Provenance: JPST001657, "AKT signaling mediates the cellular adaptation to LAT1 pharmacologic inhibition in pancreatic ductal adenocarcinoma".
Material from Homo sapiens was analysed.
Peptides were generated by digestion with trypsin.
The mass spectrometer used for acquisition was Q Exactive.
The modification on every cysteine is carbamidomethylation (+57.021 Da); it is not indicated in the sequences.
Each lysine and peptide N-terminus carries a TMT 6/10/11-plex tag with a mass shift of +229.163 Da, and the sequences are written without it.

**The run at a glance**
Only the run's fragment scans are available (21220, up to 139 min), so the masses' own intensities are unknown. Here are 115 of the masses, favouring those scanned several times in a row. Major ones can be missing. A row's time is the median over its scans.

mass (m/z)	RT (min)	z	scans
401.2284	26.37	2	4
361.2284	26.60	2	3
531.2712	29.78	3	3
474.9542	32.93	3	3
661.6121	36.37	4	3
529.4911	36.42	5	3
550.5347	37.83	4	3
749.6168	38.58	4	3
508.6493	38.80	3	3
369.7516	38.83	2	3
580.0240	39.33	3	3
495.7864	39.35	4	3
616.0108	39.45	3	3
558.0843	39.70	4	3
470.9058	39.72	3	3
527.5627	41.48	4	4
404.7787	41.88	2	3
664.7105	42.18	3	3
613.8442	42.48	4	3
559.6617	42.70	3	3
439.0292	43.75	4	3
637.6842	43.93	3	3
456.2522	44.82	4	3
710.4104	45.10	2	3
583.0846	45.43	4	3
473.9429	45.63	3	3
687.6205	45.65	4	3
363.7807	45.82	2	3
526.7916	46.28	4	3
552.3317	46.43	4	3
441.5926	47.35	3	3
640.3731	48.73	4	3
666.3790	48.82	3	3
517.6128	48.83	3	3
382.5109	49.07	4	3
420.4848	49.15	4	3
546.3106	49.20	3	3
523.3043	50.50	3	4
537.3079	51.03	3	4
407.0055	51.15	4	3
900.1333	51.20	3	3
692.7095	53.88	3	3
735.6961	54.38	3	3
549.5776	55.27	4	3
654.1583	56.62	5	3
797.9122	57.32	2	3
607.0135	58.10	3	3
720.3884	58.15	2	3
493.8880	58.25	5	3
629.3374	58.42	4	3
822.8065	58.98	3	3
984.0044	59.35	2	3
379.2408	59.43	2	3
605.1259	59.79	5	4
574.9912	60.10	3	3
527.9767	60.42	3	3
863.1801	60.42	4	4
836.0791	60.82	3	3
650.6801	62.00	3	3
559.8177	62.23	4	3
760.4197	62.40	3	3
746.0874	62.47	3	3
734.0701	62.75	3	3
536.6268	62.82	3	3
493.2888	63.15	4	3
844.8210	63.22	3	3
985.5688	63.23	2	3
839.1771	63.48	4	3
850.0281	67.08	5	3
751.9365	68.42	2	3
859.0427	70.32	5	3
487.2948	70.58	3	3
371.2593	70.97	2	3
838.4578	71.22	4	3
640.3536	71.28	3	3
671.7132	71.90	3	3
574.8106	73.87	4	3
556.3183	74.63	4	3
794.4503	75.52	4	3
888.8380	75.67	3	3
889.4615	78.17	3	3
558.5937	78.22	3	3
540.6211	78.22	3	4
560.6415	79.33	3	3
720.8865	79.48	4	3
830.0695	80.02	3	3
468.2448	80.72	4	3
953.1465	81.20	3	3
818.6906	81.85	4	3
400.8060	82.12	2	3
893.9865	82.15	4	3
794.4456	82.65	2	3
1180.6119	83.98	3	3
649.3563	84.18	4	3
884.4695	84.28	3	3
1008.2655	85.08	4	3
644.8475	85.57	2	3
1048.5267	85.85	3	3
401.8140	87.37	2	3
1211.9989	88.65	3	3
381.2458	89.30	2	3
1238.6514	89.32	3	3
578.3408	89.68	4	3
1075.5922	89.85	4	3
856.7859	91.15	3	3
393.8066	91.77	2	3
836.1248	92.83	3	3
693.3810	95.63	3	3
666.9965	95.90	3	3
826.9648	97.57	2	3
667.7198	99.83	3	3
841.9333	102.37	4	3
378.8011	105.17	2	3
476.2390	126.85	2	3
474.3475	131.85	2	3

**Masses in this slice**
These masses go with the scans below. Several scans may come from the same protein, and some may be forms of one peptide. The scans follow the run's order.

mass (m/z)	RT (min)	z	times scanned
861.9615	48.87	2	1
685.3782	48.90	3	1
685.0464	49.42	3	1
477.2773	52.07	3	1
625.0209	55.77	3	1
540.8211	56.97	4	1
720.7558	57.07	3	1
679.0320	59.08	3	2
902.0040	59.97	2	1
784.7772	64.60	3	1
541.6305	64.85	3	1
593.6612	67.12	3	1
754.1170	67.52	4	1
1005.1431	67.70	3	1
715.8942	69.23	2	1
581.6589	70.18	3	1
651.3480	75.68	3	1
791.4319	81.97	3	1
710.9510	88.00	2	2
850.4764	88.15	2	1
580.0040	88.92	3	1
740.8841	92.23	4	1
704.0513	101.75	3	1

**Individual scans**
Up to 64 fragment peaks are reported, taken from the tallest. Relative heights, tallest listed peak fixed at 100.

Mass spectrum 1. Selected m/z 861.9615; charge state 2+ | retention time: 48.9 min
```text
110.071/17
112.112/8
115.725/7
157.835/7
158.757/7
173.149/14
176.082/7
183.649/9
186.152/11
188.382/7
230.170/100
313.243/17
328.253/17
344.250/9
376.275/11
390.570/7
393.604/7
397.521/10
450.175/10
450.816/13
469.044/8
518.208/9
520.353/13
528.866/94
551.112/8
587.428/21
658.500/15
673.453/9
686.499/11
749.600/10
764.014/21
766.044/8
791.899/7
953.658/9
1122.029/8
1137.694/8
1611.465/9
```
Putative IDs:
  KVT[+79.9663]GANT[+79.9663]GK, probability 0.40
  something unlisted, probability 0.60
Source protein: Ribosomal protein S6 kinase beta-1 (RPS6KB1, P23443), if the peptide is right
Labelled peaks:
m/z 230.170: whole tag
m/z 376.275: y1
m/z 587.428: b1
m/z 658.500: a2
m/z 686.499: b2

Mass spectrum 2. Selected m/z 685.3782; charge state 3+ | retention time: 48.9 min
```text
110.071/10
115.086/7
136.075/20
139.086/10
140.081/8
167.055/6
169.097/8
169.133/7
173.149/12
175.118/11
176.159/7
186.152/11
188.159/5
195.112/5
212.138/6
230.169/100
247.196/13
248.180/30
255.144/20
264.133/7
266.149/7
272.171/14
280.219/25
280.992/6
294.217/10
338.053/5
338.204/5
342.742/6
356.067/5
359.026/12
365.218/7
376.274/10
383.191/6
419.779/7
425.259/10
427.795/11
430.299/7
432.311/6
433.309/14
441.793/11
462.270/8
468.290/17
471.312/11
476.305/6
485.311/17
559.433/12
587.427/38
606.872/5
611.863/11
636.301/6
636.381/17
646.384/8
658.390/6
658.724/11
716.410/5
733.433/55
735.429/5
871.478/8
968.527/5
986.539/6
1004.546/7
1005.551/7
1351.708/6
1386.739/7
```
Putative IDs:
  KPPTS[+79.9663]PSSPPAPVPR as its M+1 isotope, probability 0.75
  KPPTSPSS[+79.9663]PPAPVPR as its M+1 isotope, probability 0.20
The peaks do not settle the modification site.
Source protein: Nephrocystin-4 (NPHP4, O75161)
Labelled peaks (best match):
m/z 175.118: y1
m/z 230.169: whole tag
m/z 255.144: y2-NH3
m/z 266.149: PPA internal
m/z 272.171: y2
m/z 294.217: b1++
m/z 342.742: b2++
m/z 365.218: PAPV internal
m/z 441.793: b4++
m/z 462.270: PPAPV internal
m/z 468.290: y4
m/z 476.305: b5-H3PO4++
m/z 559.433: a1
m/z 587.427: b1
m/z 611.863: b8-H3PO4++
m/z 636.381: y6
m/z 716.410: y7-NH3
m/z 733.433: y7
m/z 986.539: y10-H2O
m/z 1004.546: y10
m/z 1005.551: y10 isotope

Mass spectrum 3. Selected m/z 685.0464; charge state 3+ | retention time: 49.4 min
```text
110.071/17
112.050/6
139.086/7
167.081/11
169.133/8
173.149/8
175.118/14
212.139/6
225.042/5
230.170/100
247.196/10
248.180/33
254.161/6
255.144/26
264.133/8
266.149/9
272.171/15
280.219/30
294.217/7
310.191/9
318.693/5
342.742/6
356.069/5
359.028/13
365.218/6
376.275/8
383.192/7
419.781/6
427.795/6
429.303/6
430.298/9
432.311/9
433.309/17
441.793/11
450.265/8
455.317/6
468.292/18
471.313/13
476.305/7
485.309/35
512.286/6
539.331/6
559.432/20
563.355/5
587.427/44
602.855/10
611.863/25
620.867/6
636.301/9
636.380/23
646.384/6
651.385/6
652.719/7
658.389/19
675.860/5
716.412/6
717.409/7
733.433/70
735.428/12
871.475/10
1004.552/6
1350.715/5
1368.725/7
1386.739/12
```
Putative IDs:
  KPPTS[+79.9663]PSSPPAPVPR, probability 0.70
  KPPTSPSS[+79.9663]PPAPVPR, probability 0.25
The peaks do not settle the modification site.
Source protein: Nephrocystin-4 (NPHP4, O75161)
Labelled peaks (best match):
m/z 175.118: y1
m/z 230.170: whole tag
m/z 254.161: y2-H2O
m/z 255.144: y2-NH3
m/z 266.149: PPA internal
m/z 272.171: y2
m/z 294.217: b1++
m/z 318.693: y6++
m/z 342.742: b2++
m/z 365.218: PAPV internal
m/z 441.793: b4++
m/z 468.292: y4
m/z 476.305: b5-H3PO4++
m/z 539.331: y5
m/z 559.432: a1
m/z 587.427: b1
m/z 611.863: b8-H3PO4++
m/z 636.380: y6
m/z 716.412: y7-NH3
m/z 733.433: y7
m/z 1004.552: y10
m/z 1368.725: y14-H3PO4

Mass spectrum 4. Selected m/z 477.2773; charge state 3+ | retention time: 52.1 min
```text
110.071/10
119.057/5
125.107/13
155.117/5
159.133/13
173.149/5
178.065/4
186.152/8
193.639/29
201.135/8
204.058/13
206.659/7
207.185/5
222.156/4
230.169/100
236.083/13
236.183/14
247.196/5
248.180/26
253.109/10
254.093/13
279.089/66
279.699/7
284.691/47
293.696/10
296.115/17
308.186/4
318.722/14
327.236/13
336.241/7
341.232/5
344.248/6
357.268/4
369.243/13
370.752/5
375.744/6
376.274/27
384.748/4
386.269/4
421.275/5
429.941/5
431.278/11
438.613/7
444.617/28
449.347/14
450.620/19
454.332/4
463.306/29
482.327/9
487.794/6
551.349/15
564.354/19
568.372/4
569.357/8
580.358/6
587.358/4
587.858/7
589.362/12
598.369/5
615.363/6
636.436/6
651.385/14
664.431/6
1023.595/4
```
Putative IDs:
  RLS[+79.9663]LSTSK, probability 0.95
Source protein: Delta-1-pyrroline-5-carboxylate synthase (ALDH18A1, P54886)
Labelled peaks:
m/z 193.639: b1++
m/z 230.169: whole tag
m/z 284.691: b3-H3PO4++
m/z 341.232: b4-H3PO4++
m/z 376.274: y1
m/z 384.748: b5-H3PO4++
m/z 386.269: b1
m/z 444.617: parent-H3PO4+++
m/z 463.306: y2
m/z 482.327: b2-NH3
m/z 564.354: y3
m/z 568.372: b3-H3PO4
m/z 651.385: y4

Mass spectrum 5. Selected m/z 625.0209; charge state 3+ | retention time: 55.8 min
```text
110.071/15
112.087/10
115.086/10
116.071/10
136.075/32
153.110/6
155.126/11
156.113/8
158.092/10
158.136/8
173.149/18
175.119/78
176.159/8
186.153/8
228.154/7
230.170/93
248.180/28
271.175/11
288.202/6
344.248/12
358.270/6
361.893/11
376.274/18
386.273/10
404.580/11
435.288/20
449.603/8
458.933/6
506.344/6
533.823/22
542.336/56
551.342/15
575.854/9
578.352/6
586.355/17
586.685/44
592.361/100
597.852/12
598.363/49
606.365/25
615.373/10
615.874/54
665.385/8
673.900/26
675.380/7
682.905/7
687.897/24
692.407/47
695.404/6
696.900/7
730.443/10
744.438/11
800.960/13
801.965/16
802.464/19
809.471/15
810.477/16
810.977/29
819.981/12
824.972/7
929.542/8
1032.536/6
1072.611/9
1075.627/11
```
Putative IDs:
  RKGS[+79.9663]VDQYLLR, probability 0.99
Source protein: E3 ubiquitin-protein ligase RNF169 (RNF169, Q8NCN4)
Labelled peaks:
m/z 112.087: imm R-NH3
m/z 136.075: imm Y
m/z 158.092: y1-NH3
m/z 175.119: y1
m/z 230.170: whole tag
m/z 271.175: y2-NH3
m/z 288.202: y2
m/z 358.270: a1
m/z 386.273: b1
m/z 435.288: b4-H3PO4++
m/z 542.336: b6-H3PO4++
m/z 592.361: parent-H3PO4+++
m/z 606.365: b7-H3PO4++
m/z 675.380: y5-NH3
m/z 687.897: b8-H3PO4++
m/z 692.407: y5
m/z 695.404: y10-H3PO4++
m/z 744.438: b9-H3PO4++
m/z 1032.536: y9-H3PO4

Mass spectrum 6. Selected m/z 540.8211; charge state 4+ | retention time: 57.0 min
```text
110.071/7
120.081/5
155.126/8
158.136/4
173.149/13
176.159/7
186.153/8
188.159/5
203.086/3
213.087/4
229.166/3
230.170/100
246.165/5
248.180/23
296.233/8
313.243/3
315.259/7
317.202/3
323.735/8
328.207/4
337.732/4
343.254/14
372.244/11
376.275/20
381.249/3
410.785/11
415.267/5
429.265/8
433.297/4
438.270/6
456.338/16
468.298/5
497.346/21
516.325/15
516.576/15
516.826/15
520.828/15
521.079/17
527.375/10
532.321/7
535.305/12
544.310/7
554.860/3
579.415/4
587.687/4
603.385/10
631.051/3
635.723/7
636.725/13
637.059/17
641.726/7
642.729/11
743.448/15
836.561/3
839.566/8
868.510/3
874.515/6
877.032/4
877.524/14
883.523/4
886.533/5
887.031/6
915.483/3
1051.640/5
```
Putative IDs:
  SKS[+79.9663]NPDFLKK, probability 0.95
Source protein: Myosin phosphatase Rho-interacting protein (MPRIP, Q6WCQ1)
Labelled peaks:
m/z 120.081: imm F
m/z 230.170: whole tag
m/z 317.202: b1
m/z 337.732: b2++
m/z 372.244: b3-H3PO4++
m/z 376.275: y1
m/z 429.265: b4-H3PO4++
m/z 497.346: y4++
m/z 516.325: parent-H3PO4++++
m/z 516.576: parent-H3PO4++++ isotope
m/z 516.826: parent-H3PO4++++ 2nd isotope
m/z 535.305: b6-H3PO4++
m/z 554.860: y5++
m/z 603.385: y6++

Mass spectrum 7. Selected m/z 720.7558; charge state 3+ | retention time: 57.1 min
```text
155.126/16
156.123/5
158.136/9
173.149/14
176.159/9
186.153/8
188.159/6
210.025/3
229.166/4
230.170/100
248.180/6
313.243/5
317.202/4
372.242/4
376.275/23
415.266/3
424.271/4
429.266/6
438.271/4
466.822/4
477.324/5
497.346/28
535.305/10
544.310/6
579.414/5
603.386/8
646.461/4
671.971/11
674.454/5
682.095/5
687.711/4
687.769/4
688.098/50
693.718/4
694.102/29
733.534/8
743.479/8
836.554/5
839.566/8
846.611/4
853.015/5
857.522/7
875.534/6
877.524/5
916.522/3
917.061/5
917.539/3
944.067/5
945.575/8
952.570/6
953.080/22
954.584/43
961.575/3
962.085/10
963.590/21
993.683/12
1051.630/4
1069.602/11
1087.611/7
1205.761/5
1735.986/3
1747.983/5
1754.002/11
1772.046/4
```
The same neutral mass as scan 6, at another charge and at about the same time. Recurring here: scan 6's b1, y1, y4++ and y6++.
Putative IDs:
  SKS[+79.9663]NPDFLKK, probability 0.98
Source protein: Myosin phosphatase Rho-interacting protein (MPRIP, Q6WCQ1)
Labelled peaks:
m/z 230.170: whole tag
m/z 317.202: b1
m/z 372.242: b3-H3PO4++
m/z 376.275: y1
m/z 429.266: b4-H3PO4++
m/z 497.346: y4++
m/z 535.305: b6-H3PO4++
m/z 603.386: y6++
m/z 646.461: a2
m/z 674.454: b2
m/z 688.098: parent-H3PO4+++
m/z 733.534: y2
m/z 743.479: b3-H3PO4
m/z 846.611: y3
m/z 857.522: b4-H3PO4
m/z 954.584: b5-H3PO4
m/z 993.683: y4
m/z 1069.602: b6-H3PO4
m/z 1205.761: y6

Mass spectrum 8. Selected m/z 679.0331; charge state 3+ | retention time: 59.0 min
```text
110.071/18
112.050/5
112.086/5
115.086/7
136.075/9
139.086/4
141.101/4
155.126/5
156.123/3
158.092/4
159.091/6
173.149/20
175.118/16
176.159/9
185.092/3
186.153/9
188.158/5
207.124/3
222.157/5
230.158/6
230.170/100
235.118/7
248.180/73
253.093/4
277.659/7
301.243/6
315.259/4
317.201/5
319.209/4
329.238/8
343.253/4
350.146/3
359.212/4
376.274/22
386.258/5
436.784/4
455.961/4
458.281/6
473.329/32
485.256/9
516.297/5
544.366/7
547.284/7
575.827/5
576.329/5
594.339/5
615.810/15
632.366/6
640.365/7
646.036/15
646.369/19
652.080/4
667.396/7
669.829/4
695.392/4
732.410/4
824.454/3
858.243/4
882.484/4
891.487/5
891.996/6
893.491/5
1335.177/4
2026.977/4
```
Putative IDs: no peptide assigned

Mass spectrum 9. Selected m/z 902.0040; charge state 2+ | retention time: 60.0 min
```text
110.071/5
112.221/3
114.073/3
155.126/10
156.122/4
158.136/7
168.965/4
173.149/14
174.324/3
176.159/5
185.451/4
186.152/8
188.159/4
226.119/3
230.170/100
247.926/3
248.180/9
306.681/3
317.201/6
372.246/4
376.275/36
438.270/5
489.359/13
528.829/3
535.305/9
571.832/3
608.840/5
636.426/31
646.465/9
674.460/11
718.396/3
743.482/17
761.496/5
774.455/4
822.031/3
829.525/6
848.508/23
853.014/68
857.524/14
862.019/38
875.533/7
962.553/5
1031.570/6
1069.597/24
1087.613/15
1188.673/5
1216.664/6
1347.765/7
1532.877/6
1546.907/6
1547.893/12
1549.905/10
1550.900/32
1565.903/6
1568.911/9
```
Compared with scan 7, this peptide measures about 357.25 Da lighter. Shared peaks include scan 7's b1, b2 and y1. Moved by the same mass: that scan's y3 to 489.359 (y2 here), y4 to 636.426 (y3 here), y6 to 848.508 (y5 here).
Putative IDs:
  SKS[+79.9663]NPDFLK, probability 0.99
Source protein: Myosin phosphatase Rho-interacting protein (MPRIP, Q6WCQ1)
Labelled peaks:
m/z 230.170: whole tag
m/z 317.201: b1
m/z 376.275: y1
m/z 489.359: y2
m/z 535.305: b6-H3PO4++
m/z 608.840: b7-H3PO4++
m/z 636.426: y3
m/z 646.465: a2
m/z 674.460: b2
m/z 743.482: b3-H3PO4
m/z 848.508: y5
m/z 853.014: parent-H3PO4++
m/z 857.524: b4-H3PO4
m/z 962.553: y6
m/z 1031.570: y7-H3PO4
m/z 1069.597: b6-H3PO4
m/z 1216.664: b7-H3PO4

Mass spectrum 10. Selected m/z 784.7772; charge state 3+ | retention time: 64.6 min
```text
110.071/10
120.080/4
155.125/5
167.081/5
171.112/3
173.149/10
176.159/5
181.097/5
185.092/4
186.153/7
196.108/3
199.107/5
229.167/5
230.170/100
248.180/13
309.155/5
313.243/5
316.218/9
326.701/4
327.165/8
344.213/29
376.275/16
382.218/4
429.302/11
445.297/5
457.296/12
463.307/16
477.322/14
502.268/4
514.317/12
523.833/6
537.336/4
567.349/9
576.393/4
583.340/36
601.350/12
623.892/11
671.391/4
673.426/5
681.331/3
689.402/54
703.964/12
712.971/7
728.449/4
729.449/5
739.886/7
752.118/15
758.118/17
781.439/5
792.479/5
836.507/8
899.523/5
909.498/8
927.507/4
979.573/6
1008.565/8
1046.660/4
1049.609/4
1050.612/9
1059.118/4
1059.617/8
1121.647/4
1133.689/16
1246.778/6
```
Putative IDs:
  NLGS[+79.9663]PTQVISKPESK, probability 0.85
  NLGSPT[+79.9663]QVISKPESK, probability 0.15
The peaks do not settle the modification site.
Source protein: TERF1-interacting nuclear factor 2 (TINF2, Q9BSI4)
Labelled peaks (best match):
m/z 171.112: LG internal
m/z 181.097: PT-H2O internal
m/z 199.107: PT internal
m/z 230.170: whole tag
m/z 309.155: PTQ-H2O internal
m/z 316.218: a1
m/z 327.165: PTQ internal
m/z 344.213: b1
m/z 376.275: y1
m/z 429.302: a2
m/z 445.297: y2-H2O
m/z 457.296: b2
m/z 463.307: y2
m/z 514.317: b3
m/z 523.833: y5++
m/z 567.349: y6++
m/z 583.340: b4-H3PO4
m/z 623.892: y7++
m/z 671.391: y4-H2O
m/z 673.426: y8++
m/z 689.402: y4
m/z 728.449: y9-H2O++
m/z 752.118: parent-H3PO4+++
m/z 781.439: b6-H3PO4
m/z 836.507: y11++
m/z 899.523: y13-H3PO4++
m/z 909.498: b7-H3PO4
m/z 1008.565: b8-H3PO4
m/z 1046.660: y5
m/z 1121.647: b9-H3PO4
m/z 1133.689: y6
m/z 1246.778: y7

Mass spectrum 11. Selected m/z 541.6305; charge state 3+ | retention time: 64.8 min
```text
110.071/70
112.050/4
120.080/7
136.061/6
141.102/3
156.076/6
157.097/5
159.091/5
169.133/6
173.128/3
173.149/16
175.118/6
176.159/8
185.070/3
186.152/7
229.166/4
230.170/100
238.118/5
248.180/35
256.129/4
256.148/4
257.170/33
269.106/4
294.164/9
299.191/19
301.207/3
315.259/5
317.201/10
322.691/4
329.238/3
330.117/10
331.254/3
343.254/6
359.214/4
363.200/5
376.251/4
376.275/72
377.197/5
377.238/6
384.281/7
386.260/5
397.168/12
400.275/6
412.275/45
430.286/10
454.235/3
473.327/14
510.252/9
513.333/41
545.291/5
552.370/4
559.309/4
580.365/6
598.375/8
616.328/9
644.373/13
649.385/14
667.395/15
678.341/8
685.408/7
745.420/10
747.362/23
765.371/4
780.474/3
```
Putative IDs:
  S[+79.9663]LPASITMHK, probability 0.99
Source protein: Histone-lysine N-methyltransferase NSD3 (NSD3, Q9BZ95)
Labelled peaks:
m/z 110.071: imm H
m/z 230.170: whole tag
m/z 238.118: PAS-H2O internal
m/z 256.129: PAS internal
m/z 257.170: y2++
m/z 269.106: MH internal
m/z 322.691: y3++
m/z 376.275: y1
m/z 397.168: b1
m/z 412.275: b2-H3PO4
m/z 510.252: b2
m/z 513.333: y2
m/z 580.365: b4-H3PO4
m/z 644.373: y3
m/z 667.395: b5-H3PO4
m/z 678.341: b4
m/z 745.420: y4
m/z 747.362: b5-H2O
m/z 765.371: b5
m/z 780.474: b6-H3PO4

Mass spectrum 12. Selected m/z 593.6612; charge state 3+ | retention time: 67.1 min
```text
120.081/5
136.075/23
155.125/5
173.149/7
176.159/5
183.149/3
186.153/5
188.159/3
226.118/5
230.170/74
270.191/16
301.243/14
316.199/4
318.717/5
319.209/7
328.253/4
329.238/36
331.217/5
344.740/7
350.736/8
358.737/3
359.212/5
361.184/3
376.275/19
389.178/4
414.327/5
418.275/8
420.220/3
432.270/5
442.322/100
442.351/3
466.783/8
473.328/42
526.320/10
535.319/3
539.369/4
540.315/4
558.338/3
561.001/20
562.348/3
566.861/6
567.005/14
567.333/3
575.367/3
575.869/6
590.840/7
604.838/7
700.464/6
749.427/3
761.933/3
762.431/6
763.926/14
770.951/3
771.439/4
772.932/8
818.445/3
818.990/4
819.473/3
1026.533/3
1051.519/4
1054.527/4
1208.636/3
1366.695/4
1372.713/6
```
Putative IDs:
  EKFS[+79.9663]FEPK, probability 0.99
Source protein: Ribosomal protein S6 kinase beta-1 (RPS6KB1, P23443)
Labelled peaks:
m/z 120.081: imm F
m/z 230.170: whole tag
m/z 331.217: a1
m/z 358.737: b2++
m/z 359.212: b1
m/z 376.275: y1
m/z 432.270: b3++
m/z 466.783: b4-H3PO4++
m/z 473.328: y2
m/z 540.315: b5-H3PO4++
m/z 561.001: parent-H3PO4+++
m/z 604.838: b6-H3PO4++
m/z 749.427: y4

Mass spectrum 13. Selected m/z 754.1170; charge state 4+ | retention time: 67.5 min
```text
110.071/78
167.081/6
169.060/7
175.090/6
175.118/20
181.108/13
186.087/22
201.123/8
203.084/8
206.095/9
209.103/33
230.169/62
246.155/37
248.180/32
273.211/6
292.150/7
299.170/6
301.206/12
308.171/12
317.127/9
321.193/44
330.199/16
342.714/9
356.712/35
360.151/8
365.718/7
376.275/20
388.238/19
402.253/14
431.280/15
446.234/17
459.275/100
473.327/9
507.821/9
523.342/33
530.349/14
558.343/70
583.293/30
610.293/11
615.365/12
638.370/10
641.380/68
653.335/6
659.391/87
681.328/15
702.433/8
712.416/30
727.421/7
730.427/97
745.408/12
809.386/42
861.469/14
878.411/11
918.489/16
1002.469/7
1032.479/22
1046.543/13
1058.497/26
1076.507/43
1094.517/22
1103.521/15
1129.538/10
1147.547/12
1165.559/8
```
Putative IDs:
  ASAVTAMGQLSSQGLHAPTS[+79.9663]PEHAEAR, probability 0.80
  ASAVTAMGQLSS[+79.9663]QGLHAPTSPEHAEAR, probability 0.05
  ASAVTAMGQLS[+79.9663]SQGLHAPTSPEHAEAR, probability 0.05
The peaks do not settle the modification site.
Source protein: Integrator complex assembly factor BRAT1 (BRAT1, Q6PJG6)
Labelled peaks (best match):
m/z 110.071: imm H
m/z 175.090: AM-CO internal
m/z 175.118: y1
m/z 181.108: HA-CO internal
m/z 186.087: GQ internal
m/z 201.123: VT internal
m/z 203.084: AM internal
m/z 209.103: HA internal
m/z 230.169: whole tag
m/z 246.155: y2
m/z 273.211: a1
m/z 292.150: y5++
m/z 299.170: GQL internal
m/z 301.206: b1
m/z 308.171: GLH internal
m/z 317.127: MGQ internal
m/z 360.151: SSQG internal
m/z 388.238: b2
m/z 431.280: a3
m/z 446.234: y4
m/z 459.275: b3
m/z 530.349: a4
m/z 558.343: b4
m/z 583.293: y5
m/z 641.380: b5-H2O
m/z 659.391: b5
m/z 702.433: a6
m/z 712.416: b6-H2O
m/z 730.427: b6
m/z 809.386: y7
m/z 861.469: b7
m/z 878.411: y8-H3PO4
m/z 918.489: b8
m/z 1046.543: b9
m/z 1076.507: y10-H3PO4
m/z 1094.517: b20-NH3++
m/z 1147.547: y11-H3PO4

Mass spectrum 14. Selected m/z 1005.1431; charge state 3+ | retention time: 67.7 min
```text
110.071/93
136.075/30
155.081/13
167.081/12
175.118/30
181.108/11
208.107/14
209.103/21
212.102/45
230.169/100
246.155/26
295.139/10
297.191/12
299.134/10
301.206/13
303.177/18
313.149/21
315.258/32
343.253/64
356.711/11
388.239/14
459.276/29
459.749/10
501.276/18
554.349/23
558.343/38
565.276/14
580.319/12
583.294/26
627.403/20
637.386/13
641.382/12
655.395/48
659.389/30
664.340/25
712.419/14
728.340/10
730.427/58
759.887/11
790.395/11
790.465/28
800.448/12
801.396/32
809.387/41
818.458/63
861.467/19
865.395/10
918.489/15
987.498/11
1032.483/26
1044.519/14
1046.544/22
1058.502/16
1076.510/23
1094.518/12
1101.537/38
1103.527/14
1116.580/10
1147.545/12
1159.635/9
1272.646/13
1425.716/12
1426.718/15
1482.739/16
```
Putative IDs:
  ASAVTAMGQLSSQGLHAPTS[+79.9663]PEHAEAR, probability 0.80
  ASAVTAMGQLSSQGLHAPT[+79.9663]SPEHAEAR, probability 0.10
The peaks do not settle the modification site.
Source protein: Integrator complex assembly factor BRAT1 (BRAT1, Q6PJG6)
Labelled peaks (best match):
m/z 110.071: imm H
m/z 175.118: y1
m/z 230.169: whole tag
m/z 246.155: y2
m/z 301.206: b1
m/z 388.239: b2
m/z 459.276: b3
m/z 558.343: b4
m/z 583.294: y5
m/z 641.382: b5-H2O
m/z 659.389: b5
m/z 712.419: b6-H2O
m/z 730.427: b6
m/z 809.387: y7
m/z 861.467: b7
m/z 918.489: b8
m/z 1046.544: b9
m/z 1076.510: y10-H3PO4
m/z 1094.518: b20-NH3++
m/z 1147.545: y11-H3PO4
m/z 1159.635: b10

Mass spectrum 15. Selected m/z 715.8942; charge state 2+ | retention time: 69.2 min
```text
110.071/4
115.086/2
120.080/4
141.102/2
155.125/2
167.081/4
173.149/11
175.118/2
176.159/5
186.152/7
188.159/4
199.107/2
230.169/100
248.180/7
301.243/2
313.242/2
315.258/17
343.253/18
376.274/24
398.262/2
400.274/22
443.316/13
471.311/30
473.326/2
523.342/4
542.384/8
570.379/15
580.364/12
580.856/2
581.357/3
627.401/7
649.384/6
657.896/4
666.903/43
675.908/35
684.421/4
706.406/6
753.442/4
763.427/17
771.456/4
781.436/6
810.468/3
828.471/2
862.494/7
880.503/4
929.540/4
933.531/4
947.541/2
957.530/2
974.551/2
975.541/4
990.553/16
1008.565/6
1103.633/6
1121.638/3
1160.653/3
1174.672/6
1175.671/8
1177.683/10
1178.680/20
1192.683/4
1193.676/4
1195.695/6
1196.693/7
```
Putative IDs:
  LGAVGGS[+79.9663]GFK, probability 0.99
Source protein: Elongator complex protein 1 (ELP1, O95163)
Labelled peaks:
m/z 120.080: imm F
m/z 230.169: whole tag
m/z 315.258: a1
m/z 343.253: b1
m/z 376.274: y1
m/z 400.274: b2
m/z 443.316: a3
m/z 471.311: b3
m/z 523.342: y2
m/z 542.384: a4
m/z 570.379: b4
m/z 580.364: y3
m/z 627.401: b5
m/z 649.384: y4-H3PO4
m/z 666.903: parent-H3PO4++
m/z 684.421: b6
m/z 706.406: y5-H3PO4
m/z 753.442: b7-H3PO4
m/z 763.427: y6-H3PO4
m/z 810.468: b8-H3PO4
m/z 862.494: y7-H3PO4
m/z 933.531: y8-H3PO4
m/z 957.530: b9-H3PO4
m/z 990.553: y9-H3PO4

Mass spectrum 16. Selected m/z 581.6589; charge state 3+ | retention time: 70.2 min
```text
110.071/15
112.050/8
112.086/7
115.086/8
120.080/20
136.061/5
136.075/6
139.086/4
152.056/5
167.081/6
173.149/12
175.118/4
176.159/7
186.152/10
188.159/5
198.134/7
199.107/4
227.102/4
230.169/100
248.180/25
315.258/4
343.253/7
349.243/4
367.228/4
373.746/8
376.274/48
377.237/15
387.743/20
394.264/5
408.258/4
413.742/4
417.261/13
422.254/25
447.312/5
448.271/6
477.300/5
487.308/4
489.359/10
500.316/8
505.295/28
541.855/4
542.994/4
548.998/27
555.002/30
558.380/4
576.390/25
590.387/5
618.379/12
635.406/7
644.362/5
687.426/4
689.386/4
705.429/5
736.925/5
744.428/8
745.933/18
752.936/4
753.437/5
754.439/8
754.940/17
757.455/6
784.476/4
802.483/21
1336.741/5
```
Putative IDs:
  FQLRS[+79.9663]PESLK, probability 0.99
Source protein: E3 ubiquitin-protein ligase UBR5 (UBR5, O95071)
Labelled peaks:
m/z 112.086: imm R-NH3
m/z 120.080: imm F
m/z 230.169: whole tag
m/z 349.243: a1
m/z 376.274: y1
m/z 377.237: b1
m/z 387.743: b4++
m/z 422.254: b5-H3PO4++
m/z 477.300: a2
m/z 489.359: y2
m/z 505.295: b2
m/z 548.998: parent-H3PO4+++
m/z 558.380: y3-H2O
m/z 576.390: y3
m/z 590.387: a3
m/z 618.379: b3
m/z 687.426: y4-H2O
m/z 705.429: y4
m/z 757.455: b4-NH3
m/z 784.476: y5-H2O
m/z 802.483: y5

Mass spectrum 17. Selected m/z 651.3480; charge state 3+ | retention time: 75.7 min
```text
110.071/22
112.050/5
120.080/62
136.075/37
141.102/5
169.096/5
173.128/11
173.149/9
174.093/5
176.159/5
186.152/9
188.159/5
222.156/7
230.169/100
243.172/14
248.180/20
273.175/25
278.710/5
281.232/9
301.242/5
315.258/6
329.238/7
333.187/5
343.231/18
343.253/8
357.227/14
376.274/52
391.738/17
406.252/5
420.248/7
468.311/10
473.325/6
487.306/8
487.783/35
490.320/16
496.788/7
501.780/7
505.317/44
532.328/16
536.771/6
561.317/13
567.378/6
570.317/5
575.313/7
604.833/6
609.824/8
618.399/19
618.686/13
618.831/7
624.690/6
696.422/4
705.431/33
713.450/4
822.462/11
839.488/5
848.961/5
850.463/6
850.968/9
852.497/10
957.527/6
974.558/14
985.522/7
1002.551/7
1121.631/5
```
Putative IDs:
  VRVES[+79.9663]GYFSLEK, probability 0.99
Source protein: Myosin phosphatase Rho-interacting protein (MPRIP, Q6WCQ1)
Labelled peaks:
m/z 120.080: imm F
m/z 136.075: imm Y
m/z 230.169: whole tag
m/z 243.172: b2++
m/z 301.242: a1
m/z 329.238: b1
m/z 357.227: b4++
m/z 376.274: y1
m/z 391.738: b5-H3PO4++
m/z 420.248: b6-H3PO4++
m/z 468.311: b2-NH3
m/z 487.306: y2-H2O
m/z 501.780: b7-H3PO4++
m/z 505.317: y2
m/z 567.378: b3-NH3
m/z 575.313: b8-H3PO4++
m/z 618.399: y3
m/z 618.686: parent-H3PO4+++
m/z 618.831: b9-H3PO4++
m/z 696.422: b4-NH3
m/z 705.431: y4
m/z 713.450: b4
m/z 839.488: b6-H3PO4
m/z 852.497: y5
m/z 1002.551: b7-H3PO4

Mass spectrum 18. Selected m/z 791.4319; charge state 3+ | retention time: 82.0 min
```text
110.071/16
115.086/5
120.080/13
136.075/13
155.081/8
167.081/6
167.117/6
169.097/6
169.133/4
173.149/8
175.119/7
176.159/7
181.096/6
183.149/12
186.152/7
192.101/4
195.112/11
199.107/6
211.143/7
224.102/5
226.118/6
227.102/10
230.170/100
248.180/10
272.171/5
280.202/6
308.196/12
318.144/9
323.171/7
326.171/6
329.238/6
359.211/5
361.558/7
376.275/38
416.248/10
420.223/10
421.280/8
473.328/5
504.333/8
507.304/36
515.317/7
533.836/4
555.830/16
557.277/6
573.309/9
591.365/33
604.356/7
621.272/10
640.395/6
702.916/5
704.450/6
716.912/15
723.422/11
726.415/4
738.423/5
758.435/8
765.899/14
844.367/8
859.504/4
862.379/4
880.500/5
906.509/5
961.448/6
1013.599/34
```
Putative IDs: no peptide assigned

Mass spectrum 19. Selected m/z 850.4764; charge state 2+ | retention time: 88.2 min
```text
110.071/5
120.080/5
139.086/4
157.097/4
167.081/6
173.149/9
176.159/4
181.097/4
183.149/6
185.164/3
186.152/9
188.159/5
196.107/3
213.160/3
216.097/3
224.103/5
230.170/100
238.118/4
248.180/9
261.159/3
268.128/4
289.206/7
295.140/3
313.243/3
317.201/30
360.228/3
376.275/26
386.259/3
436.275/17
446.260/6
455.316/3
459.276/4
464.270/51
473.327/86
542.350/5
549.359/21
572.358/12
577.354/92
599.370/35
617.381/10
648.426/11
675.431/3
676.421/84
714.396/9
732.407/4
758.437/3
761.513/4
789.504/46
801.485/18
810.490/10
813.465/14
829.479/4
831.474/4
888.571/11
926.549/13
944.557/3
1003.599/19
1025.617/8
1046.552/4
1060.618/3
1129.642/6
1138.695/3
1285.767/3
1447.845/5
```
Putative IDs:
  SFLVIVDGS[+79.9663]PK, probability 0.99
Source protein: GDNF-inducible zinc finger protein 1 (GZF1, Q9H116)
Labelled peaks:
m/z 120.080: imm F
m/z 185.164: LV-CO internal
m/z 213.160: LV internal
m/z 230.170: whole tag
m/z 261.159: FL internal
m/z 289.206: a1
m/z 317.201: b1
m/z 360.228: FLV internal
m/z 376.275: y1
m/z 436.275: a2
m/z 446.260: b2-H2O
m/z 455.316: y2-H2O
m/z 464.270: b2
m/z 473.327: y2
m/z 542.350: y3-H3PO4
m/z 549.359: a3
m/z 577.354: b3
m/z 599.370: y4-H3PO4
m/z 648.426: a4
m/z 676.421: b4
m/z 714.396: y5-H3PO4
m/z 761.513: a5
m/z 789.504: b5
m/z 801.485: parent-H3PO4++
m/z 813.465: y6-H3PO4
m/z 888.571: b6
m/z 926.549: y7-H3PO4
m/z 1003.599: b7
m/z 1025.617: y8-H3PO4
m/z 1060.618: b8
m/z 1129.642: b9-H3PO4
m/z 1138.695: y9-H3PO4
m/z 1285.767: y10-H3PO4

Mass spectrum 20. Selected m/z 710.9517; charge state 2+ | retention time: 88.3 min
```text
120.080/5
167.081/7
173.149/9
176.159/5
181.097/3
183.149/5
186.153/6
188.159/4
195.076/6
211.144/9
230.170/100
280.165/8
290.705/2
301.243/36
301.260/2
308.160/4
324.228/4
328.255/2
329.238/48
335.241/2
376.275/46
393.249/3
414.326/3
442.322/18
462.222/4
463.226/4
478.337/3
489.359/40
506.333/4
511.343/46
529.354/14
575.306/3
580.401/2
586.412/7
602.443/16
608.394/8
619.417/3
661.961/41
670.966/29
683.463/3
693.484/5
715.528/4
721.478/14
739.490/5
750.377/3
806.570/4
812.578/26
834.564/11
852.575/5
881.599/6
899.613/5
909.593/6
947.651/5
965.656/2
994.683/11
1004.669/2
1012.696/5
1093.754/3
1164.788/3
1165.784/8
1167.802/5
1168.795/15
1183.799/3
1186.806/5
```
Putative IDs:
  VLS[+79.9663]PLIIK, probability 0.99
Source protein: E3 ubiquitin-protein ligase RNF169 (RNF169, Q8NCN4)
Labelled peaks:
m/z 183.149: PL-CO internal
m/z 211.144: PL internal
m/z 230.170: whole tag
m/z 301.243: a1
m/z 324.228: PLI internal
m/z 329.238: b1
m/z 376.275: y1
m/z 414.326: a2
m/z 442.322: b2
m/z 489.359: y2
m/z 511.343: b3-H3PO4
m/z 602.443: y3
m/z 608.394: b4-H3PO4
m/z 661.961: parent-H3PO4++
m/z 715.528: y4
m/z 721.478: b5-H3PO4
m/z 812.578: y5
m/z 834.564: b6-H3PO4
m/z 881.599: y6-H3PO4
m/z 947.651: b7-H3PO4
m/z 994.683: y7-H3PO4

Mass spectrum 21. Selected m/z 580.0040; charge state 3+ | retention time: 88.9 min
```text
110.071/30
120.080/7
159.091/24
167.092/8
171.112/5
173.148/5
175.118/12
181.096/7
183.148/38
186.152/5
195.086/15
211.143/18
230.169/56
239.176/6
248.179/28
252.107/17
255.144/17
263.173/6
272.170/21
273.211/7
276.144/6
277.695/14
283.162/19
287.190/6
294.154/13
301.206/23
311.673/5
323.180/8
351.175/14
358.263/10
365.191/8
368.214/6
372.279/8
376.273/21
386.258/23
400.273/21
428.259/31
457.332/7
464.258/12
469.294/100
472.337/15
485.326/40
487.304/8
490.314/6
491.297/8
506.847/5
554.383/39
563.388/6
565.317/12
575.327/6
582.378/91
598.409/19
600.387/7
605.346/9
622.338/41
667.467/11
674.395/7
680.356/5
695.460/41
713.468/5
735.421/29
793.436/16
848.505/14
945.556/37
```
Putative IDs:
  AVS[+79.9663]ILPLLGHGVPR, probability 0.99
Source protein: WW domain-binding protein 11 (WBP11, Q9Y2W2)
Labelled peaks:
m/z 110.071: imm H
m/z 167.092: GH-CO internal
m/z 171.112: LG internal
m/z 175.118: y1
m/z 183.148: LP-CO internal
m/z 195.086: GH internal
m/z 211.143: LP internal
m/z 230.169: whole tag
m/z 252.107: GHG internal
m/z 255.144: y2-NH3
m/z 272.170: y2
m/z 273.211: a1
m/z 283.162: y5++
m/z 294.154: HGV internal
m/z 301.206: b1
m/z 311.673: y6++
m/z 351.175: GHGV internal
m/z 365.191: LGHG internal
m/z 368.214: y7++
m/z 372.279: a2
m/z 400.273: b2
m/z 428.259: y4
m/z 469.294: b3-H3PO4
m/z 565.317: y5
m/z 575.327: PLLGHG internal
m/z 582.378: b4-H3PO4
m/z 622.338: y6
m/z 680.356: b4
m/z 695.460: b5-H3PO4
m/z 735.421: y7
m/z 793.436: b5
m/z 848.505: y8
m/z 945.556: y9

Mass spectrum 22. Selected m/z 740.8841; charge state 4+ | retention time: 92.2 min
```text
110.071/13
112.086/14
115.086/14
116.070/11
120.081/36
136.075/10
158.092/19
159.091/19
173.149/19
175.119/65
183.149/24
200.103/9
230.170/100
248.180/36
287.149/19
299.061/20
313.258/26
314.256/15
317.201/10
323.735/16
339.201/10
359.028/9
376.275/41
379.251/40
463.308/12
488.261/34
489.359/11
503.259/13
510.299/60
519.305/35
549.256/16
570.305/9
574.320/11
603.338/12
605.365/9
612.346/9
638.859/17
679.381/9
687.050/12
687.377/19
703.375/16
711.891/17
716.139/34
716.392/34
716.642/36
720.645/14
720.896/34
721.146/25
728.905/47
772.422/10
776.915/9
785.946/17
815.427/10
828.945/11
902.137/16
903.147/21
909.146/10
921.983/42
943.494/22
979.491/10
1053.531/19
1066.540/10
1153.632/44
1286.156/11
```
Putative IDs:
  SKT[+79.9663]FDWAEFRPIQQALAQER as its M+1 isotope, probability 0.85
  S[+79.9663]KTFDWAEFRPIQQALAQER as its M+1 isotope, probability 0.15
The peaks do not settle the modification site.
Source protein: Myosin phosphatase Rho-interacting protein (MPRIP, Q6WCQ1)
Labelled peaks (best match):
m/z 112.086: imm R-NH3
m/z 120.081: imm F
m/z 158.092: y1-NH3
m/z 159.091: imm W
m/z 175.119: y1
m/z 230.170: whole tag
m/z 317.201: b1
m/z 339.201: PIQ internal
m/z 379.251: b3-H3PO4++
m/z 503.259: y4
m/z 510.299: b5-H3PO4++
m/z 603.338: b6-H3PO4++
m/z 638.859: b7-H3PO4++
m/z 687.377: y6
m/z 703.375: b8-H3PO4++
m/z 716.139: parent-H3PO4++++
m/z 716.392: parent-H3PO4++++ isotope
m/z 716.642: parent-H3PO4++++ 2nd isotope
m/z 728.905: y12++
m/z 776.915: b9-H3PO4++
m/z 828.945: y14++
m/z 921.983: y15++
m/z 943.494: y8
m/z 979.491: y16++
m/z 1153.632: y10

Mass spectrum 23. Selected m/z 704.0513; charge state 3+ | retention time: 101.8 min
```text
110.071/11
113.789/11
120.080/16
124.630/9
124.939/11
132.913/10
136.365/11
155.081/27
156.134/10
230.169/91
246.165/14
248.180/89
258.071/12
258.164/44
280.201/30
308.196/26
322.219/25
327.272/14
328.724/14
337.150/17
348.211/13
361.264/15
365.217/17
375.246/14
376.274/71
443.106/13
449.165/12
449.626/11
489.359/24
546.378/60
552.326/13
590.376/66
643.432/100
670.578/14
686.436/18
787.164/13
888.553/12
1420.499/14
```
Putative IDs: not identified

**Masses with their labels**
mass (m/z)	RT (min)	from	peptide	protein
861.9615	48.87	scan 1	KVT[+79.9663]GANT[+79.9663]GK (only a guess)	RPS6KB1, if the peptide is right
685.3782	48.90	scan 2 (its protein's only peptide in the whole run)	KPPTS[+79.9663]PSSPPAPVPR as its M+1 isotope (site uncertain)	NPHP4 (rests on one peptide)
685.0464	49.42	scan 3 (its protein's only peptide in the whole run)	KPPTS[+79.9663]PSSPPAPVPR (site uncertain)	NPHP4 (rests on one peptide)
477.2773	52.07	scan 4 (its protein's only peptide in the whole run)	RLS[+79.9663]LSTSK	ALDH18A1 (rests on one peptide)
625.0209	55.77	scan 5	RKGS[+79.9663]VDQYLLR	RNF169
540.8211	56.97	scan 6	SKS[+79.9663]NPDFLKK	MPRIP
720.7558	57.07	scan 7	SKS[+79.9663]NPDFLKK	MPRIP
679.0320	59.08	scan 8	unknown	-
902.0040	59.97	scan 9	SKS[+79.9663]NPDFLK	MPRIP
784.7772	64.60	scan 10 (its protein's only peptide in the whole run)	NLGS[+79.9663]PTQVISKPESK (site uncertain)	TINF2 (rests on one peptide)
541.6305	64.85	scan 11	S[+79.9663]LPASITMHK	NSD3
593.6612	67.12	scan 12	EKFS[+79.9663]FEPK	RPS6KB1
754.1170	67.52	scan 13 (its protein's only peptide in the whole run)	ASAVTAMGQLSSQGLHAPTS[+79.9663]PEHAEAR (site uncertain)	BRAT1 (rests on one peptide)
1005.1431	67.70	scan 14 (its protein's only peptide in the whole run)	ASAVTAMGQLSSQGLHAPTS[+79.9663]PEHAEAR (site uncertain)	BRAT1 (rests on one peptide)
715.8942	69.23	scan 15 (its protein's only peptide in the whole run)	LGAVGGS[+79.9663]GFK	ELP1 (rests on one peptide)
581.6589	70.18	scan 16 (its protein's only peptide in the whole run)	FQLRS[+79.9663]PESLK	UBR5 (rests on one peptide)
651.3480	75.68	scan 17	VRVES[+79.9663]GYFSLEK	MPRIP
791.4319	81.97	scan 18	unknown	-
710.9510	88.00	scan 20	VLS[+79.9663]PLIIK	RNF169
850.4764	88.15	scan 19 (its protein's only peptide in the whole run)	SFLVIVDGS[+79.9663]PK	GZF1 (rests on one peptide)
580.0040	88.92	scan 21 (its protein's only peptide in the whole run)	AVS[+79.9663]ILPLLGHGVPR	WBP11 (rests on one peptide)
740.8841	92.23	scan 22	SKT[+79.9663]FDWAEFRPIQQALAQER as its M+1 isotope (site uncertain)	MPRIP
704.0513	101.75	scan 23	unknown	-

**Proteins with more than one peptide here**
- Scans 5 and 20: 2 peptides of E3 ubiquitin-protein ligase RNF169 (RNF169, Q8NCN4). These scans cover residues 401-408 and 690-700 of its 708 residues.
- Scans 6, 7, 9, 17 and 22: 4 peptides of Myosin phosphatase Rho-interacting protein (MPRIP, Q6WCQ1). These scans cover residues 261-272, 540-559 and 991-1000 of its 1025 residues.